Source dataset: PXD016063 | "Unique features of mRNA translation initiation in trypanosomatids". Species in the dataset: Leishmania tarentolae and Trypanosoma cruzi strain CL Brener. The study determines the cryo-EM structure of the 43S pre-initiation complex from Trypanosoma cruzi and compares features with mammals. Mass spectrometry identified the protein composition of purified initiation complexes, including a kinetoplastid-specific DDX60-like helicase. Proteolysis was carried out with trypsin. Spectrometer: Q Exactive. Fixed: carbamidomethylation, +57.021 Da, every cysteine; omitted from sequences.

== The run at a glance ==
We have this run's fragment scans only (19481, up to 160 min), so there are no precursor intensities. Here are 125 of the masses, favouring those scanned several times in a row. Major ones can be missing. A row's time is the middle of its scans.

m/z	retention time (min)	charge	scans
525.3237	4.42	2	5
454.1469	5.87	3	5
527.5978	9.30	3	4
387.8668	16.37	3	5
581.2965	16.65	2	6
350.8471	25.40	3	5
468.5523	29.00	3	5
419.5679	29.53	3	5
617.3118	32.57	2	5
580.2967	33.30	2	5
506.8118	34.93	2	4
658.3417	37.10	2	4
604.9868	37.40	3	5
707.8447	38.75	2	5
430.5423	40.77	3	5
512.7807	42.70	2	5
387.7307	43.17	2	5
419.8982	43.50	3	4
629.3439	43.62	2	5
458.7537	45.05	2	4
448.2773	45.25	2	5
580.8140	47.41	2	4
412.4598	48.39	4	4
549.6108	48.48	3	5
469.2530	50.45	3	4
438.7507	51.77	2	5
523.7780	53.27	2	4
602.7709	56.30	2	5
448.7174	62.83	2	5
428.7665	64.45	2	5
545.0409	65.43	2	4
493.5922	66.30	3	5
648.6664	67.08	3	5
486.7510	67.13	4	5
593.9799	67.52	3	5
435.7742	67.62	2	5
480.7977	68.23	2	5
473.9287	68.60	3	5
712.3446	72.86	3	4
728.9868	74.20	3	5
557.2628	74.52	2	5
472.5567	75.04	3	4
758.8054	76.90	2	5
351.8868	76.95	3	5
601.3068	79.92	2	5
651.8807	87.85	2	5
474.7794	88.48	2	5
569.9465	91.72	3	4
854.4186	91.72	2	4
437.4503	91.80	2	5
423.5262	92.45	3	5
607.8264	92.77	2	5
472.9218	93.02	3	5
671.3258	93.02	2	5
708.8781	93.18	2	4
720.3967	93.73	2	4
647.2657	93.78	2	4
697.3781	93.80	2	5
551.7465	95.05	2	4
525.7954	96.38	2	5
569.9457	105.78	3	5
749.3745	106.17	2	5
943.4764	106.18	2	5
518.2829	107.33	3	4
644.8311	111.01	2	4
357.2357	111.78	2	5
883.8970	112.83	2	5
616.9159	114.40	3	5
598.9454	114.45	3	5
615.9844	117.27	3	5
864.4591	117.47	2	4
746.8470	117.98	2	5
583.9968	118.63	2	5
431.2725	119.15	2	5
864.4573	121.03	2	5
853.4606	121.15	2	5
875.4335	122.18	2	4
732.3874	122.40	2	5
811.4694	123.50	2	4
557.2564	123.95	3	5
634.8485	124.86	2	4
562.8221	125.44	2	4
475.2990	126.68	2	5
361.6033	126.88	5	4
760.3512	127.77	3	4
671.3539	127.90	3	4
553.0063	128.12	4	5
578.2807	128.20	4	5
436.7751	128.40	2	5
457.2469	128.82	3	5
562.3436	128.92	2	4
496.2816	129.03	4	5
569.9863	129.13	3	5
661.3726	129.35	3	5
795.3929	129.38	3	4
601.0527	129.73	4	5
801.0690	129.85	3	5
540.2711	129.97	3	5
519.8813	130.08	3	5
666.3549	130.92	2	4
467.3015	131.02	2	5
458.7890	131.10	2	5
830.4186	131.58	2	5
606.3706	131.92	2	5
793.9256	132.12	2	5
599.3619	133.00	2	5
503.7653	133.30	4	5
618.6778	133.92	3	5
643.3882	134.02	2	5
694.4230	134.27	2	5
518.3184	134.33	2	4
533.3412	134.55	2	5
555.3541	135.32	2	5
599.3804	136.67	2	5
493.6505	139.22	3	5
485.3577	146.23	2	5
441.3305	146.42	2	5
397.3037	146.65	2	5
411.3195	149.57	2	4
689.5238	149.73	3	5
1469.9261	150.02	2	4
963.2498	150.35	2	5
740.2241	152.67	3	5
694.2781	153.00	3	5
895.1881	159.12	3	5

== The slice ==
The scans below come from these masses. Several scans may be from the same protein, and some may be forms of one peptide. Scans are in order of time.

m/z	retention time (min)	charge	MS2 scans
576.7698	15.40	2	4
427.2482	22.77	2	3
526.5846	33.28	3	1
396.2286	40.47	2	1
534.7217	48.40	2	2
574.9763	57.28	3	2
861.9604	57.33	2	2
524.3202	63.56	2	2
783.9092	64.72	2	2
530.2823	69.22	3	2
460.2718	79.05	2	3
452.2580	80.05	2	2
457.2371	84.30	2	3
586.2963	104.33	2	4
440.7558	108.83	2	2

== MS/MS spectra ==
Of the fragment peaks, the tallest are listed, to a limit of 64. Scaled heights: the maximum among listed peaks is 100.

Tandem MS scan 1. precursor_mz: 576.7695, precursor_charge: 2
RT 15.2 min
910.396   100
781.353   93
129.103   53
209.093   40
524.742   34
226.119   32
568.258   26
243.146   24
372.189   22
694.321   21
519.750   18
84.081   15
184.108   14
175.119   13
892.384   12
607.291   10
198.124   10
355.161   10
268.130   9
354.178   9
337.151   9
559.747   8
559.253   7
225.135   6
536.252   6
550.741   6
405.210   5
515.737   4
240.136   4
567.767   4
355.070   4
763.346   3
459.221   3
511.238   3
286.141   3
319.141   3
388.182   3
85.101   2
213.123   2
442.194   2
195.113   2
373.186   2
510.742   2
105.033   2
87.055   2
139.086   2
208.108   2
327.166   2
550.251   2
Top hit: NKESSAMTER
ID confidence: very high, 99%
Marked peaks: {"imm(K-NH3)": 84.08, "a1": 87.06, "y1": 175.12, "b2-H2O": 225.14, "b2-NH3": 226.12, "b2": 243.15, "b3-H2O": 354.18, "b3-NH3": 355.16, "b3": 372.19, "y3-NH3": 388.18, "y3": 405.21, "b4-NH3": 442.19, "b4": 459.22, "y9-H2O 2+": 510.74, "y9-NH3 2+": 511.24, "y9 2+": 519.75, "y4": 536.25, "parent-H2O 2+": 567.77, "parent-NH3 2+": 568.26, "y5": 607.29, "y6": 694.32, "y7-H2O": 763.35, "y7": 781.35, "y8-H2O": 892.38, "y8": 910.40}

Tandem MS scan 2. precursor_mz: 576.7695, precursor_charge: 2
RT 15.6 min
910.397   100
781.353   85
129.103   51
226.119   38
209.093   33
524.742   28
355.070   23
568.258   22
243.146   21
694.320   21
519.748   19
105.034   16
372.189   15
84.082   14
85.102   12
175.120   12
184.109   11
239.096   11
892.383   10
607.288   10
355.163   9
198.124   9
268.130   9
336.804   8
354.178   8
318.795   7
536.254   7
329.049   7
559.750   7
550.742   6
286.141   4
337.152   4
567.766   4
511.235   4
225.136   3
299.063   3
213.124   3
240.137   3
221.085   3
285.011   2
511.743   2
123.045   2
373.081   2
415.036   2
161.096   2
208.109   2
Same precursor as scan 1 and at about the same time. The peaks in common include that scan's b3, y1, y4, y5, y6, y7, y8 and y9 2+.
Top hit: NKESSAMTER
ID confidence: very high, 99%
Marked peaks: {"imm(K-NH3)": 84.08, "y1": 175.12, "b2-H2O": 225.14, "b2-NH3": 226.12, "b2": 243.15, "b3-H2O": 354.18, "b3-NH3": 355.16, "b3": 372.19, "y9-NH3 2+": 511.24, "y9 2+": 519.75, "y4": 536.25, "parent-H2O 2+": 567.77, "parent-NH3 2+": 568.26, "y5": 607.29, "y6": 694.32, "y7": 781.35, "y8-H2O": 892.38, "y8": 910.40}

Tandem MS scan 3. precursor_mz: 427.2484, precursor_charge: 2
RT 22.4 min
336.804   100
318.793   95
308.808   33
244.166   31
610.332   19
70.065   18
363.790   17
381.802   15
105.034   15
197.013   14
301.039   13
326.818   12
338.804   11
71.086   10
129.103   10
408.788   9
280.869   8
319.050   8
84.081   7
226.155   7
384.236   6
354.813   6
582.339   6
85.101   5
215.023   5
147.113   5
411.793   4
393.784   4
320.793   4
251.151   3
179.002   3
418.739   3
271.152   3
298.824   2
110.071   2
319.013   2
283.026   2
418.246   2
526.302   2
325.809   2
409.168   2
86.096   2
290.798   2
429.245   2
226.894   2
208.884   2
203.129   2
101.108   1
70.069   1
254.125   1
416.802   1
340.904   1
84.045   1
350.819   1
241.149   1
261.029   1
Top hit: NRLPEPK
ID confidence: high, 95%
Marked peaks: {"imm(P)": 70.07, "imm(E-H2O)": 84.05, "imm(K-NH3)": 84.08, "imm(L/I)": 86.10, "imm(K)": 101.11, "y1-H2O": 129.10, "y1": 147.11, "y2-H2O": 226.16, "b4 2+": 241.15, "y2": 244.17, "b2-NH3": 254.13, "b2": 271.15, "b3": 384.24, "parent-H2O 2+": 418.25, "parent-NH3 2+": 418.74, "a5": 582.34, "b5": 610.33}

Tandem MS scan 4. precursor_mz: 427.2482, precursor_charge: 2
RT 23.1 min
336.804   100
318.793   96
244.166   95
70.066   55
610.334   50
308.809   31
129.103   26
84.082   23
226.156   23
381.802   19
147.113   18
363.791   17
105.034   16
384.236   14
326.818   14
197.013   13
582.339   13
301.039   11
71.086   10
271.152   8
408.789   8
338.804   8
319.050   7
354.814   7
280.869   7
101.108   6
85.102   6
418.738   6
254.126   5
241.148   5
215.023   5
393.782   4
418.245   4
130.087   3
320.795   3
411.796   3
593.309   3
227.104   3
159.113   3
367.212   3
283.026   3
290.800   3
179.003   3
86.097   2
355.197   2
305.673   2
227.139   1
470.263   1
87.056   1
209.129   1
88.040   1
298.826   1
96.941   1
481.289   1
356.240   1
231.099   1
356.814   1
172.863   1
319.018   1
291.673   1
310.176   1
The same precursor as scan 3. Shared peaks include that scan's b2, b3, b4 2+, b5, y1 and y2.
Top hit: NRLPEPK
ID confidence: very high, 98%
Marked peaks: {"imm(P)": 70.07, "imm(K-NH3)": 84.08, "imm(L/I)": 86.10, "a1": 87.06, "imm(K)": 101.11, "y1-H2O": 129.10, "y1-NH3": 130.09, "y1": 147.11, "y2-H2O": 226.16, "y2-NH3": 227.14, "b4 2+": 241.15, "y2": 244.17, "b2-NH3": 254.13, "b2": 271.15, "b5 2+": 305.67, "y3-H2O": 355.20, "a3": 356.24, "b3-NH3": 367.21, "b3": 384.24, "parent-H2O 2+": 418.25, "parent-NH3 2+": 418.74, "y4": 470.26, "b4": 481.29, "a5": 582.34, "b5-NH3": 593.31, "b5": 610.33}

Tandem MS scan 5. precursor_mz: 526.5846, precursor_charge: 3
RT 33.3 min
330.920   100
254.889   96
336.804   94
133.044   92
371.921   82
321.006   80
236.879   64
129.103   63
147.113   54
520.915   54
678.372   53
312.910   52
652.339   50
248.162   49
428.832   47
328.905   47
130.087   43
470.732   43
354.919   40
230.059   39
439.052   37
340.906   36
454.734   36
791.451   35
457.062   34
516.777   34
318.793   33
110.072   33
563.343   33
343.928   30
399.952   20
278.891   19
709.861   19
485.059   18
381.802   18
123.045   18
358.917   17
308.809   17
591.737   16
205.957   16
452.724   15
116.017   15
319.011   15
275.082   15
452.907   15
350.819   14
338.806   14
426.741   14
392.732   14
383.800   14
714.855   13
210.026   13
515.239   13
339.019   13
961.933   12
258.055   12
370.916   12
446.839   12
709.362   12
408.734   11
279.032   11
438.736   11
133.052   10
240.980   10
Top hit: CNSCHKIDTTLTK
ID confidence: very high, 99%
Marked peaks: {"imm(H)": 110.07, "y1-H2O": 129.10, "y1-NH3": 130.09, "a1": 133.04, "y1": 147.11, "y2": 248.16, "b2-NH3": 258.06, "b2": 275.08, "parent-NH3 3+": 520.92, "y5": 563.34, "y11 2+": 652.34, "y6": 678.37, "y12 2+": 709.36, "y12 2+ isotope": 709.86, "y7": 791.45}

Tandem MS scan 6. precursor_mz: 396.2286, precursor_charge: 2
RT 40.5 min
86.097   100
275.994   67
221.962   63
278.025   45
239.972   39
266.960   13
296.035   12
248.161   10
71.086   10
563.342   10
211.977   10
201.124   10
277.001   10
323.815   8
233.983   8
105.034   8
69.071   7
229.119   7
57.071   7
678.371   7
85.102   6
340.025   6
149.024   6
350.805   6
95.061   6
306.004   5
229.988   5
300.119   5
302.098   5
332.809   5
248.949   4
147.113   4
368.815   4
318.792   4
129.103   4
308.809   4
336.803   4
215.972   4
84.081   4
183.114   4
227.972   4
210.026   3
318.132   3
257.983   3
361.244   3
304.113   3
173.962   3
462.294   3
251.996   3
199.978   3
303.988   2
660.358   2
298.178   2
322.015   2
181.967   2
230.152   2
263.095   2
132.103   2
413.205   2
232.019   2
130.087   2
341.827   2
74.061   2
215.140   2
Against scan 5, the neutral mass is about 786.29 Da lighter. Shared peaks include that scan's y1, y2, y5 and y6.
Top hit: IDTTLTK
ID confidence: very high, 99%
Marked peaks: {"imm(T)": 74.06, "imm(K-NH3)": 84.08, "imm(L/I)": 86.10, "y1-H2O": 129.10, "y1-NH3": 130.09, "y1": 147.11, "a2": 201.12, "b2": 229.12, "y2-H2O": 230.15, "y2": 248.16, "internal-DTT-H2O": 300.12, "internal-DTT": 318.13, "y3": 361.24, "b4-H2O": 413.21, "y4": 462.29, "y5": 563.34, "y6-H2O": 660.36, "y6": 678.37}

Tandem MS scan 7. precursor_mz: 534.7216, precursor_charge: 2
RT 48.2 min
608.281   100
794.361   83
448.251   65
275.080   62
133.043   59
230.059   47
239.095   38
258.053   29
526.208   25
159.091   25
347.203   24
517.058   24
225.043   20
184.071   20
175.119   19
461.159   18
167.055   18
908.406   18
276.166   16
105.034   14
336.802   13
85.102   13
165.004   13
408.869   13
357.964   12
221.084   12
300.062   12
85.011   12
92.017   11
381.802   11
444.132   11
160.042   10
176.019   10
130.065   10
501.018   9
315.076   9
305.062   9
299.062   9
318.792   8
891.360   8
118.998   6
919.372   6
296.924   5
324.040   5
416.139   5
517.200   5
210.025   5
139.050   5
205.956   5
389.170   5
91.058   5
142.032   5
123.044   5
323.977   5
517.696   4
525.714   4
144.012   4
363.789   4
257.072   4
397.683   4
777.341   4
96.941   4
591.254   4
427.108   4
Top hit: CNWCTATR
ID confidence: very high, 99%
Marked peaks: {"a1": 133.04, "imm(W)": 159.09, "y1": 175.12, "b2-H2O": 257.07, "b2-NH3": 258.05, "b2": 275.08, "y2": 276.17, "y3": 347.20, "y6-NH3 2+": 389.17, "y6 2+": 397.68, "b3-NH3": 444.13, "y4": 448.25, "b3": 461.16, "parent-H2O 2+": 525.71, "parent-NH3 2+": 526.21, "y5-NH3": 591.25, "y5": 608.28, "y6-NH3": 777.34, "y6": 794.36, "y7": 908.41}

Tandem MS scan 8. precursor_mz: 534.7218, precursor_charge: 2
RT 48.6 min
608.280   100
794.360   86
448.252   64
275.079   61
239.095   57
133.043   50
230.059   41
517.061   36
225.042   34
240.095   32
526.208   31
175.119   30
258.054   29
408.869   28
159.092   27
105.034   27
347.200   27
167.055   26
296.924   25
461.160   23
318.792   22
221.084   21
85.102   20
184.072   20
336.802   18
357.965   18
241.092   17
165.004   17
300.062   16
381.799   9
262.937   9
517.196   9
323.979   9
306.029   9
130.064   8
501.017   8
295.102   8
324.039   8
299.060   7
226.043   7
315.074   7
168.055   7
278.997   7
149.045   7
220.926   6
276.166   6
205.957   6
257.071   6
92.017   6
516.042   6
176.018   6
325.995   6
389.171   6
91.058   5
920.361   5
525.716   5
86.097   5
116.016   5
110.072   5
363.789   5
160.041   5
Same precursor as scan 7 and at about the same time. Shared peaks include that scan's b2, b3, y1, y2, y3, y4, y5 and y6.
Top hit: CNWCTATR
ID confidence: very high, 99%
Marked peaks: {"a1": 133.04, "imm(W)": 159.09, "y1": 175.12, "b2-H2O": 257.07, "b2-NH3": 258.05, "b2": 275.08, "y2": 276.17, "y3": 347.20, "y6-NH3 2+": 389.17, "y4": 448.25, "b3": 461.16, "parent-H2O 2+": 525.72, "parent-NH3 2+": 526.21, "y5": 608.28, "y6": 794.36}

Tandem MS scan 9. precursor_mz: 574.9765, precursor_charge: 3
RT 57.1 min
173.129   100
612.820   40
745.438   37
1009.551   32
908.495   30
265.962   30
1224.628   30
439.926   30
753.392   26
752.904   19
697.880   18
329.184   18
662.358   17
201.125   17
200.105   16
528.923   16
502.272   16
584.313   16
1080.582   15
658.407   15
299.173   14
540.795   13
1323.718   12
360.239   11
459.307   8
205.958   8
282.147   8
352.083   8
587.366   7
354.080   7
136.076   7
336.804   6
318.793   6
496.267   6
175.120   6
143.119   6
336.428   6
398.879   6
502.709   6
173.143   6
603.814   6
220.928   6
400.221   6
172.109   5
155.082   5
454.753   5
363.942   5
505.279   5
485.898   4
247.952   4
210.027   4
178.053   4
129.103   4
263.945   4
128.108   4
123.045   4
Top hit: TVQAVGSATYSAQVGKR
ID confidence: very high, 99%
Marked peaks: {"imm(Y)": 136.08, "y3-NH3 2+": 172.11, "a2": 173.13, "y1": 175.12, "internal-QA": 200.11, "b2": 201.13, "internal-VQA": 299.17, "b3": 329.18, "y3": 360.24, "b4": 400.22, "y8 2+": 454.75, "y4": 459.31, "y9-H2O 2+": 496.27, "y9 2+": 505.28, "y10 2+": 540.80, "y11 2+": 584.31, "y5": 587.37, "y12-H2O 2+": 603.81, "y12 2+": 612.82, "y6": 658.41, "y13 2+": 662.36, "y14 2+": 697.88, "y7": 745.44, "y15-H2O 2+": 752.90, "y15-NH3 2+": 753.39, "y8": 908.50, "y9": 1009.55, "y10": 1080.58, "y12": 1224.63, "y13": 1323.72}

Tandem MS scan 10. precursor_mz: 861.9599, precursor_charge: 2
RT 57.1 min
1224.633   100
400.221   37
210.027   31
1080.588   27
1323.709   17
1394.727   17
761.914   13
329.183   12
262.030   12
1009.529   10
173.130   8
Same neutral mass as scan 9, at another charge and at about the same time. The peaks in common include that scan's b3, b4, y9, y10, y12 and y13.
Top hit: TVQAVGSATYSAQVGKR
ID confidence: high, 90%
Marked peaks: {"a2": 173.13, "b3": 329.18, "b4": 400.22, "y15 2+": 761.91, "y9": 1009.53, "y10": 1080.59, "y12": 1224.63, "y13": 1323.71, "y14": 1394.73}

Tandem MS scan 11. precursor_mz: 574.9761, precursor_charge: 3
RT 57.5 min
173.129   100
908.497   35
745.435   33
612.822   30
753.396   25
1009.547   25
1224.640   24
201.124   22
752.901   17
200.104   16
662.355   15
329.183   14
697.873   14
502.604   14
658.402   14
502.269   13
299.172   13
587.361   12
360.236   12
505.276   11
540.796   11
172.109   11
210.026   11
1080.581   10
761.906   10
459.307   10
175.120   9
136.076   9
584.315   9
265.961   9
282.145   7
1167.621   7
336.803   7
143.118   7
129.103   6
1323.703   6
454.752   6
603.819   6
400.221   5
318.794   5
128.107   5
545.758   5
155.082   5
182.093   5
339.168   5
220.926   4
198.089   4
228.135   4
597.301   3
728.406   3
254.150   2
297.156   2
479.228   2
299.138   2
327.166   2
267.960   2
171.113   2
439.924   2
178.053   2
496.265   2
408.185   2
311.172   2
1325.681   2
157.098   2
The same precursor as scan 9 and at about the same time. Shared peaks include scan 9's y10, y10 2+, y11 2+, y12, y12 2+, y13, y13 2+ and y14 2+.
Top hit: TVQAVGSATYSAQVGKR
ID confidence: very high, 99%
Marked peaks: {"internal-VG-CO": 129.10, "imm(Y)": 136.08, "internal-AV-CO": 143.12, "internal-VG": 157.10, "internal-AV": 171.11, "y3-NH3 2+": 172.11, "a2": 173.13, "y1": 175.12, "internal-QA": 200.10, "b2": 201.12, "internal-VQ": 228.14, "internal-VQA": 299.17, "b3-H2O": 311.17, "b3": 329.18, "y3": 360.24, "b4": 400.22, "y8 2+": 454.75, "y4": 459.31, "y9-H2O 2+": 496.27, "y9 2+": 505.28, "y10 2+": 540.80, "y11 2+": 584.32, "y5": 587.36, "y12-H2O 2+": 603.82, "y12 2+": 612.82, "y6": 658.40, "y13 2+": 662.36, "y14 2+": 697.87, "y7-NH3": 728.41, "y7": 745.44, "y15-H2O 2+": 752.90, "y15-NH3 2+": 753.40, "y15 2+": 761.91, "y8": 908.50, "y9": 1009.55, "y10": 1080.58, "y11": 1167.62, "y12": 1224.64, "y13": 1323.70}

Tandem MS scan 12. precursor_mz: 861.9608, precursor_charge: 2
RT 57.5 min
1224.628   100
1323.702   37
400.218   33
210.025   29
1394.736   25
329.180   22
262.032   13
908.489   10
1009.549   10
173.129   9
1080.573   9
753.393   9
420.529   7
Same neutral mass as scan 11, at another charge and at about the same time. Shared peaks include that scan's b3, b4, y8, y9, y10, y12 and y13.
Top hit: TVQAVGSATYSAQVGKR
ID confidence: high, 90%
Marked peaks: {"a2": 173.13, "b3": 329.18, "b4": 400.22, "y15-NH3 2+": 753.39, "y8": 908.49, "y9": 1009.55, "y10": 1080.57, "y12": 1224.63, "y13": 1323.70, "y14": 1394.74}

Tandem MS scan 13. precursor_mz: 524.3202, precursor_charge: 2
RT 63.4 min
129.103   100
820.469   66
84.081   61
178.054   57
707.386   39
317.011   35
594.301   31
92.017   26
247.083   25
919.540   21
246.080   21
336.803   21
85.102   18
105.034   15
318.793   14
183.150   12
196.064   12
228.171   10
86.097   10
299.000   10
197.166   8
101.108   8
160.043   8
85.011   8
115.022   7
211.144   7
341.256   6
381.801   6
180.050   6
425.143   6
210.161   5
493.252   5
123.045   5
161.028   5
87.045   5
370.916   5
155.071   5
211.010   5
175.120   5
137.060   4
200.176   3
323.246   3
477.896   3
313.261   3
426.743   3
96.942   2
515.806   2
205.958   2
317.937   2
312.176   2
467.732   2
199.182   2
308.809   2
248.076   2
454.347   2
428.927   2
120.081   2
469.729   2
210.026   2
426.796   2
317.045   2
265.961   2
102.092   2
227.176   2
Top hit: KVIITNFGR
ID confidence: very high, 99%
Marked peaks: {"imm(K-NH3)": 84.08, "imm(L/I)": 86.10, "a1": 101.11, "imm(F)": 120.08, "y1": 175.12, "a2": 200.18, "b2-H2O": 210.16, "b2-NH3": 211.14, "b2": 228.17, "a3": 313.26, "b3-H2O": 323.25, "b3": 341.26, "y4": 493.25, "parent-NH3 2+": 515.81, "y5": 594.30, "y6": 707.39, "y7": 820.47, "y8": 919.54}

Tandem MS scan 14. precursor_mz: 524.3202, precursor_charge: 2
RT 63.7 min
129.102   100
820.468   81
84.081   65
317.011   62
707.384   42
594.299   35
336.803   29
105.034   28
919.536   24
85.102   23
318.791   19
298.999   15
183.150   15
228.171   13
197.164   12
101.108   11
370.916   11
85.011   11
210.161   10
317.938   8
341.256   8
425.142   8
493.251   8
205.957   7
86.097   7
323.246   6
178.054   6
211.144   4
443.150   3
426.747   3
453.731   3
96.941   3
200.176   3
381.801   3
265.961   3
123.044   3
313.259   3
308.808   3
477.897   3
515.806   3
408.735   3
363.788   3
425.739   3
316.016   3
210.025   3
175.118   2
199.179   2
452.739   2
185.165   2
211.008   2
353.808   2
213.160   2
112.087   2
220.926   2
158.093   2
The same precursor as scan 13 and at about the same time. The peaks in common include that scan's b2, b3, y1, y4, y5, y6, y7 and y8.
Top hit: KVIITNFGR
ID confidence: very high, 99%
Marked peaks: {"imm(K-NH3)": 84.08, "imm(L/I)": 86.10, "a1": 101.11, "imm(R-NH3)": 112.09, "y1-NH3": 158.09, "y1": 175.12, "a2": 200.18, "b2-H2O": 210.16, "b2-NH3": 211.14, "b2": 228.17, "a3": 313.26, "b3-H2O": 323.25, "b3": 341.26, "y4": 493.25, "parent-NH3 2+": 515.81, "y5": 594.30, "y6": 707.38, "y7": 820.47, "y8": 919.54}

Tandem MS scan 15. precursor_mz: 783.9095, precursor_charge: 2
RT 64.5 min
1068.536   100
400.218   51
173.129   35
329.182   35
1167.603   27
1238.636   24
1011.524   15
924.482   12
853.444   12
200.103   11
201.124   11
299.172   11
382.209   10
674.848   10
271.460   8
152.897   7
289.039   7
Compared with scan 10, this peptide measures about 156.10 Da lighter. The peaks in common include that scan's b3 and b4. Moved by the same mass: scan 10's y9 to 853.44 (y8 here), y10 to 924.48 (y9 here), y12 to 1068.54 (y11 here), y13 to 1167.60 (y12 here), y14 to 1238.64 (y13 here).
Top hit: TVQAVGSATYSAQVGK
ID confidence: high, 90%
Marked peaks: {"a2": 173.13, "internal-QA": 200.10, "b2": 201.12, "internal-VQA": 299.17, "b3": 329.18, "b4-H2O": 382.21, "b4": 400.22, "y14-H2O 2+": 674.85, "y8": 853.44, "y9": 924.48, "y11": 1068.54, "y12": 1167.60, "y13": 1238.64}

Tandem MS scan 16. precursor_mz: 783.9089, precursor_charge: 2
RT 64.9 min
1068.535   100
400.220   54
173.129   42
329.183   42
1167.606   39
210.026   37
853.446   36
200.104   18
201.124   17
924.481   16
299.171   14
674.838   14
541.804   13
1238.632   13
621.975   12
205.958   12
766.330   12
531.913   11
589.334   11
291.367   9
The same precursor as scan 15 and at about the same time. Shared peaks include that scan's b2, b3, b4, y8, y9, y11, y12 and y13.
Top hit: TVQAVGSATYSAQVGK
ID confidence: high, 90%
Marked peaks: {"a2": 173.13, "internal-QA": 200.10, "b2": 201.12, "internal-VQA": 299.17, "b3": 329.18, "b4": 400.22, "y6": 589.33, "y8": 853.45, "y9": 924.48, "y11": 1068.54, "y12": 1167.61, "y13": 1238.63}

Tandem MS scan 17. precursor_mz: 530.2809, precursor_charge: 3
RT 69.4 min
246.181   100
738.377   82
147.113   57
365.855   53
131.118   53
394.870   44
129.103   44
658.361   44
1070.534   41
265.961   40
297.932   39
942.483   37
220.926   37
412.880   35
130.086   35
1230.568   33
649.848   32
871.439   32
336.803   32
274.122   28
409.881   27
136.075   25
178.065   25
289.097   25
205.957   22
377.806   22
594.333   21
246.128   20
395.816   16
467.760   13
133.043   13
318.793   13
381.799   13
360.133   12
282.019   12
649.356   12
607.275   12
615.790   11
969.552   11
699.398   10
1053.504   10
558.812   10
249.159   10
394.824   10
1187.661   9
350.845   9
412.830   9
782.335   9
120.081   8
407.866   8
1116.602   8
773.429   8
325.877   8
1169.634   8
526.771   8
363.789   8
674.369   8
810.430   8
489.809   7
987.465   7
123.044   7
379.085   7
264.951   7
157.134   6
Top hit: ICQAFNRPIQDVK
ID confidence: very high, 99%
Marked peaks: {"imm(F)": 120.08, "y1-H2O": 129.10, "y1-NH3": 130.09, "imm(C(cam))": 133.04, "y1": 147.11, "a2": 246.13, "y2": 246.18, "b2": 274.12, "internal-CQA": 360.13, "y9 2+": 558.81, "y10 2+": 594.33, "y11-H2O 2+": 649.36, "y11-NH3 2+": 649.85, "y11 2+": 658.36, "y6": 699.40, "y12 2+": 738.38, "y8": 969.55, "y9": 1116.60, "y10-H2O": 1169.63, "y10": 1187.66}

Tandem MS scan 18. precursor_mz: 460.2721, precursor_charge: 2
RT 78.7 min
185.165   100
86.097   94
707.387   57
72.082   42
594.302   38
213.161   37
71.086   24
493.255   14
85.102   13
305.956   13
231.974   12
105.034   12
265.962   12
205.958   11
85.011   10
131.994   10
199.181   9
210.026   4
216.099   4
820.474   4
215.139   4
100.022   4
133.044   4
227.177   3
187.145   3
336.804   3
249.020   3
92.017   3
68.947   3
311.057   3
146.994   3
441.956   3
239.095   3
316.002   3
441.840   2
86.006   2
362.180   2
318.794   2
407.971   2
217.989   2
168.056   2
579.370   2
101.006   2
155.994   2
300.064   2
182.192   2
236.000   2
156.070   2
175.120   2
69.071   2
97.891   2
Relative to scan 13, this peptide measures about 128.10 Da lighter. Recurring here: scan 13's y1, y4, y5, y6 and y7. Shifted by that mass: scan 13's b3 to 213.16 (b2 here).
Top hit: VIITNFGR
ID confidence: very high, 98%
Marked peaks: {"imm(V)": 72.08, "imm(L/I)": 86.10, "y1": 175.12, "a2": 185.17, "internal-IT-CO": 187.15, "internal-II-CO": 199.18, "b2": 213.16, "internal-IT": 215.14, "internal-TN": 216.10, "internal-II": 227.18, "y4": 493.26, "y5": 594.30, "y6": 707.39, "y7": 820.47}

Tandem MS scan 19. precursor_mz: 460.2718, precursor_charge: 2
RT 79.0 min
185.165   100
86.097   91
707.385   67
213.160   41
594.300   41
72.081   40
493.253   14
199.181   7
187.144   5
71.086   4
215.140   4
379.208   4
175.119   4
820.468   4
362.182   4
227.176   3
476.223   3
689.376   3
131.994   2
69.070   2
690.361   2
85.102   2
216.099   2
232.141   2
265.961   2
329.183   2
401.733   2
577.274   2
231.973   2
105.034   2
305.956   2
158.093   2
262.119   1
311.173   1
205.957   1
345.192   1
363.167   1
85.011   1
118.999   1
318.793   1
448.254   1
The same precursor as scan 18 and at about the same time. Shared peaks include that scan's b2, y1, y4, y5, y6 and y7.
Top hit: VIITNFGR
ID confidence: very high, 99%
Marked peaks: {"imm(V)": 72.08, "imm(L/I)": 86.10, "y1-NH3": 158.09, "y1": 175.12, "a2": 185.17, "internal-IT-CO": 187.14, "internal-II-CO": 199.18, "b2": 213.16, "internal-IT": 215.14, "internal-TN": 216.10, "internal-II": 227.18, "y2": 232.14, "internal-NF": 262.12, "internal-ITN-H2O": 311.17, "internal-ITN": 329.18, "y6-H2O 2+": 345.19, "y3-NH3": 362.18, "internal-TNF": 363.17, "y3": 379.21, "y7-H2O 2+": 401.73, "y4-NH3": 476.22, "y4": 493.25, "y5-NH3": 577.27, "y5": 594.30, "y6-H2O": 689.38, "y6-NH3": 690.36, "y6": 707.39, "y7": 820.47}

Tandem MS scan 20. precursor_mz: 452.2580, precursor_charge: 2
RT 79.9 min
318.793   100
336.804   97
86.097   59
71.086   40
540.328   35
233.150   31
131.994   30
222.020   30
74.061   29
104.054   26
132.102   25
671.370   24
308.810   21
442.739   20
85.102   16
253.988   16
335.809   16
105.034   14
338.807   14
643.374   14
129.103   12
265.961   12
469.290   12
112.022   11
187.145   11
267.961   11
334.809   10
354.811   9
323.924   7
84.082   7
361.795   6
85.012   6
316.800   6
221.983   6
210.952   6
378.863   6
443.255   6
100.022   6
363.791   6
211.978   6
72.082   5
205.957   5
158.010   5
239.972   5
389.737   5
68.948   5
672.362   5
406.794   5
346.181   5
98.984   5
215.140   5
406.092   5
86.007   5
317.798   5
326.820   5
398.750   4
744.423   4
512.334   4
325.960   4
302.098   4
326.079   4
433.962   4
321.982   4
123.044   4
Top hit: ARLQAMTL
ID confidence: very high, 98%
Marked peaks: {"imm(T)": 74.06, "imm(L/I)": 86.10, "imm(M)": 104.05, "y1": 132.10, "y2-H2O": 215.14, "y2": 233.15, "y3-H2O": 346.18, "parent-H2O 2+": 443.26, "b4": 469.29, "a5": 512.33, "b5": 540.33, "a6": 643.37, "b6": 671.37}

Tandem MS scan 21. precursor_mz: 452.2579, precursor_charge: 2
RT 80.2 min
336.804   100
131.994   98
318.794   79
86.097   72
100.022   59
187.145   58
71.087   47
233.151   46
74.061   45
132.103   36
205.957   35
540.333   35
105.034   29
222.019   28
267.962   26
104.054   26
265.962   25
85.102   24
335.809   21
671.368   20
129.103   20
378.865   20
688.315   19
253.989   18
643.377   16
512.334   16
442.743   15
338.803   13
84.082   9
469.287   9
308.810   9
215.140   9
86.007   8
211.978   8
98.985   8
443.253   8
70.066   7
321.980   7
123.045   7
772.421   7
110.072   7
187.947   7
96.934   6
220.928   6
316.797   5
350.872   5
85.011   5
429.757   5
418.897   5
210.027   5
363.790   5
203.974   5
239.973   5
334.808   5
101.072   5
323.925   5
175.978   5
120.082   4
The same precursor as scan 20 and at about the same time. The peaks in common include scan 20's b4, b5, b6, y1 and y2.
Top hit: ARLQAMTL
ID confidence: high, 95%
Marked peaks: {"imm(T)": 74.06, "imm(L/I)": 86.10, "imm(Q)": 101.07, "imm(M)": 104.05, "y1": 132.10, "y2-H2O": 215.14, "y2": 233.15, "parent-H2O 2+": 443.25, "b4": 469.29, "a5": 512.33, "b5": 540.33, "a6": 643.38, "b6": 671.37, "b7": 772.42}

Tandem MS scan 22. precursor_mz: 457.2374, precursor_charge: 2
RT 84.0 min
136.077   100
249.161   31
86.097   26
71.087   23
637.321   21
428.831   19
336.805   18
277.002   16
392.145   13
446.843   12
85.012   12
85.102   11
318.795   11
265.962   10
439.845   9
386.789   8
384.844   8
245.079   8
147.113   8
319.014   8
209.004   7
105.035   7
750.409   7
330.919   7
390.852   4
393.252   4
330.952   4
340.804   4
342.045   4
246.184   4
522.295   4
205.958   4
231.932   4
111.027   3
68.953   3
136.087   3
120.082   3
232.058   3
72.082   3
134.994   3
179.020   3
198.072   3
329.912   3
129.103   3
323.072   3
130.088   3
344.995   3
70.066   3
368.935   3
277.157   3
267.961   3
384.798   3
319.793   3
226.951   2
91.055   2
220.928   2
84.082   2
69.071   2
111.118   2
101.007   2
Top hit: YLDEFVK
ID confidence: very high, 99%
Marked peaks: {"imm(V)": 72.08, "imm(K-NH3)": 84.08, "imm(L/I)": 86.10, "imm(F)": 120.08, "y1-H2O": 129.10, "y1-NH3": 130.09, "imm(Y)": 136.08, "y1": 147.11, "internal-DE": 245.08, "y2": 246.18, "a2": 249.16, "b2": 277.16, "internal-DEF": 392.15, "y3": 393.25, "y4": 522.30, "y5": 637.32, "y6": 750.41}

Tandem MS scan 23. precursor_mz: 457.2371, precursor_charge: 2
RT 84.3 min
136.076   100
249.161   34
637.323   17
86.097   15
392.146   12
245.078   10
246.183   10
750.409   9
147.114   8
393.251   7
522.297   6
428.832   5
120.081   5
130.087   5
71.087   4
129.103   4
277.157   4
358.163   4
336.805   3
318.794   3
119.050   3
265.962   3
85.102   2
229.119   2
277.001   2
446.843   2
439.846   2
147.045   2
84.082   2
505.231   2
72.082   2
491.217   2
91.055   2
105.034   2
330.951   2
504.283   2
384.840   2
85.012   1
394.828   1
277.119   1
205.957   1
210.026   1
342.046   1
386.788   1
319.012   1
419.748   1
Same precursor as scan 22 and at about the same time. Shared peaks include scan 22's b2, y1, y2, y3, y4, y5 and y6.
Top hit: YLDEFVK
ID confidence: very high, 99%
Marked peaks: {"imm(V)": 72.08, "imm(K-NH3)": 84.08, "imm(L/I)": 86.10, "imm(F)": 120.08, "y1-H2O": 129.10, "y1-NH3": 130.09, "imm(Y)": 136.08, "y1": 147.11, "internal-LD": 229.12, "internal-DE": 245.08, "y2": 246.18, "a2": 249.16, "internal-EF": 277.12, "b2": 277.16, "internal-LDE": 358.16, "internal-DEF": 392.15, "y3": 393.25, "internal-DEFV": 491.22, "y4-H2O": 504.28, "internal-LDEF": 505.23, "y4": 522.30, "y5": 637.32, "y6": 750.41}

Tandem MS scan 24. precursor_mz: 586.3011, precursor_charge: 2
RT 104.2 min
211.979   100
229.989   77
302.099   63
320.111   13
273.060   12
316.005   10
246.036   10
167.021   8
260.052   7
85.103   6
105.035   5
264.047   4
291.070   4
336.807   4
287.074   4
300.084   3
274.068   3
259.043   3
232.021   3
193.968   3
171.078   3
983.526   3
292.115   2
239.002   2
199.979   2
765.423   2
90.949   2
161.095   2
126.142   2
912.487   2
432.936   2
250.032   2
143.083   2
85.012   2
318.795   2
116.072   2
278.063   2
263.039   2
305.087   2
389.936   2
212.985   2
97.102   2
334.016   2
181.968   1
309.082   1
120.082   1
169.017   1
Top hit: STAFDNILYK
ID confidence: high, 90%
Marked peaks: {"imm(F)": 120.08, "a2": 161.10, "b2-H2O": 171.08, "y6": 765.42, "y7": 912.49, "y8": 983.53}

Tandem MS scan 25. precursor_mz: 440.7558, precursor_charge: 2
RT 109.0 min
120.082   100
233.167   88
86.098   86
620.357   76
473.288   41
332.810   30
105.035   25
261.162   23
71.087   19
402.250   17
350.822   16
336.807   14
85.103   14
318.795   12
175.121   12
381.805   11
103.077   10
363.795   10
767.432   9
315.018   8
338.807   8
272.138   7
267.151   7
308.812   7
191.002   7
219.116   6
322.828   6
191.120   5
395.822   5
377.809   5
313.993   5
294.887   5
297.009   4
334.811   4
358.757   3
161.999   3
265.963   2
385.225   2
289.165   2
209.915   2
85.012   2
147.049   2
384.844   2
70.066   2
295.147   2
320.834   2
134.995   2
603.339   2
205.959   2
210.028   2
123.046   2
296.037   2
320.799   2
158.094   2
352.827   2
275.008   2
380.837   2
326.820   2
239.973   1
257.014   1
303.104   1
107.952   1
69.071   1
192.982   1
Top hit: LFFALNR
ID confidence: very high, 99%
Marked peaks: {"imm(L/I)": 86.10, "imm(F)": 120.08, "y1-NH3": 158.09, "y1": 175.12, "internal-FA-CO": 191.12, "internal-FA": 219.12, "a2": 233.17, "b2": 261.16, "internal-FF-CO": 267.15, "y2-NH3": 272.14, "y2": 289.17, "internal-FF": 295.15, "y3-NH3": 385.23, "y3": 402.25, "y4": 473.29, "y5": 620.36, "y6": 767.43}

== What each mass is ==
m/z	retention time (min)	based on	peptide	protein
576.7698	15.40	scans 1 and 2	NKESSAMTER	Translation initiation factor, putative (Q4DH88)
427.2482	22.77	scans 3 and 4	NRLPEPK	Translation initiation factor, putative (Q4DH88)
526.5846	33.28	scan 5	CNSCHKIDTTLTK	Translation initiation factor, putative (Q4DH88)
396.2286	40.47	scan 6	IDTTLTK	Translation initiation factor, putative (Q4DH88)
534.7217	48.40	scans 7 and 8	CNWCTATR	Translation initiation factor, putative (Q4DH88)
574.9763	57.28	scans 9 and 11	TVQAVGSATYSAQVGKR	Translation initiation factor, putative (Q4DH88)
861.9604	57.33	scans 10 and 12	TVQAVGSATYSAQVGKR	Translation initiation factor, putative (Q4DH88)
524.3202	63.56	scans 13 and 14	KVIITNFGR	Translation initiation factor, putative (Q4DH88)
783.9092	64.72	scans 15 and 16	TVQAVGSATYSAQVGK	Translation initiation factor, putative (Q4DH88)
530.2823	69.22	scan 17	ICQAFNRPIQDVK	Translation initiation factor, putative (Q4DH88)
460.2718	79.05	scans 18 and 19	VIITNFGR	Translation initiation factor, putative (Q4DH88)
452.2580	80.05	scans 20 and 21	ARLQAMTL	Translation initiation factor, putative (Q4DH88)
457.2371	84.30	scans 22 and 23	YLDEFVK	Translation initiation factor, putative (Q4DH88)
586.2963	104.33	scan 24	STAFDNILYK	Translation initiation factor, putative (Q4DH88)
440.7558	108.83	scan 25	LFFALNR	Translation initiation factor, putative (Q4DH88)

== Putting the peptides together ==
- Scans 1, 2, 3, 4, 5, 6, 7, 8, 9, 10, 11, 12, 13, 14, 15, 16, 17, 18, 19, 20, 21, 22, 23, 24 and 25: 14 peptides of Translation initiation factor, putative (Tc00.1047053503955.70, Q4DH88, Trypanosoma cruzi). These scans cover residues 191-214, 222-243, 271-300, 309-333 and 336-343 of its 343 residues.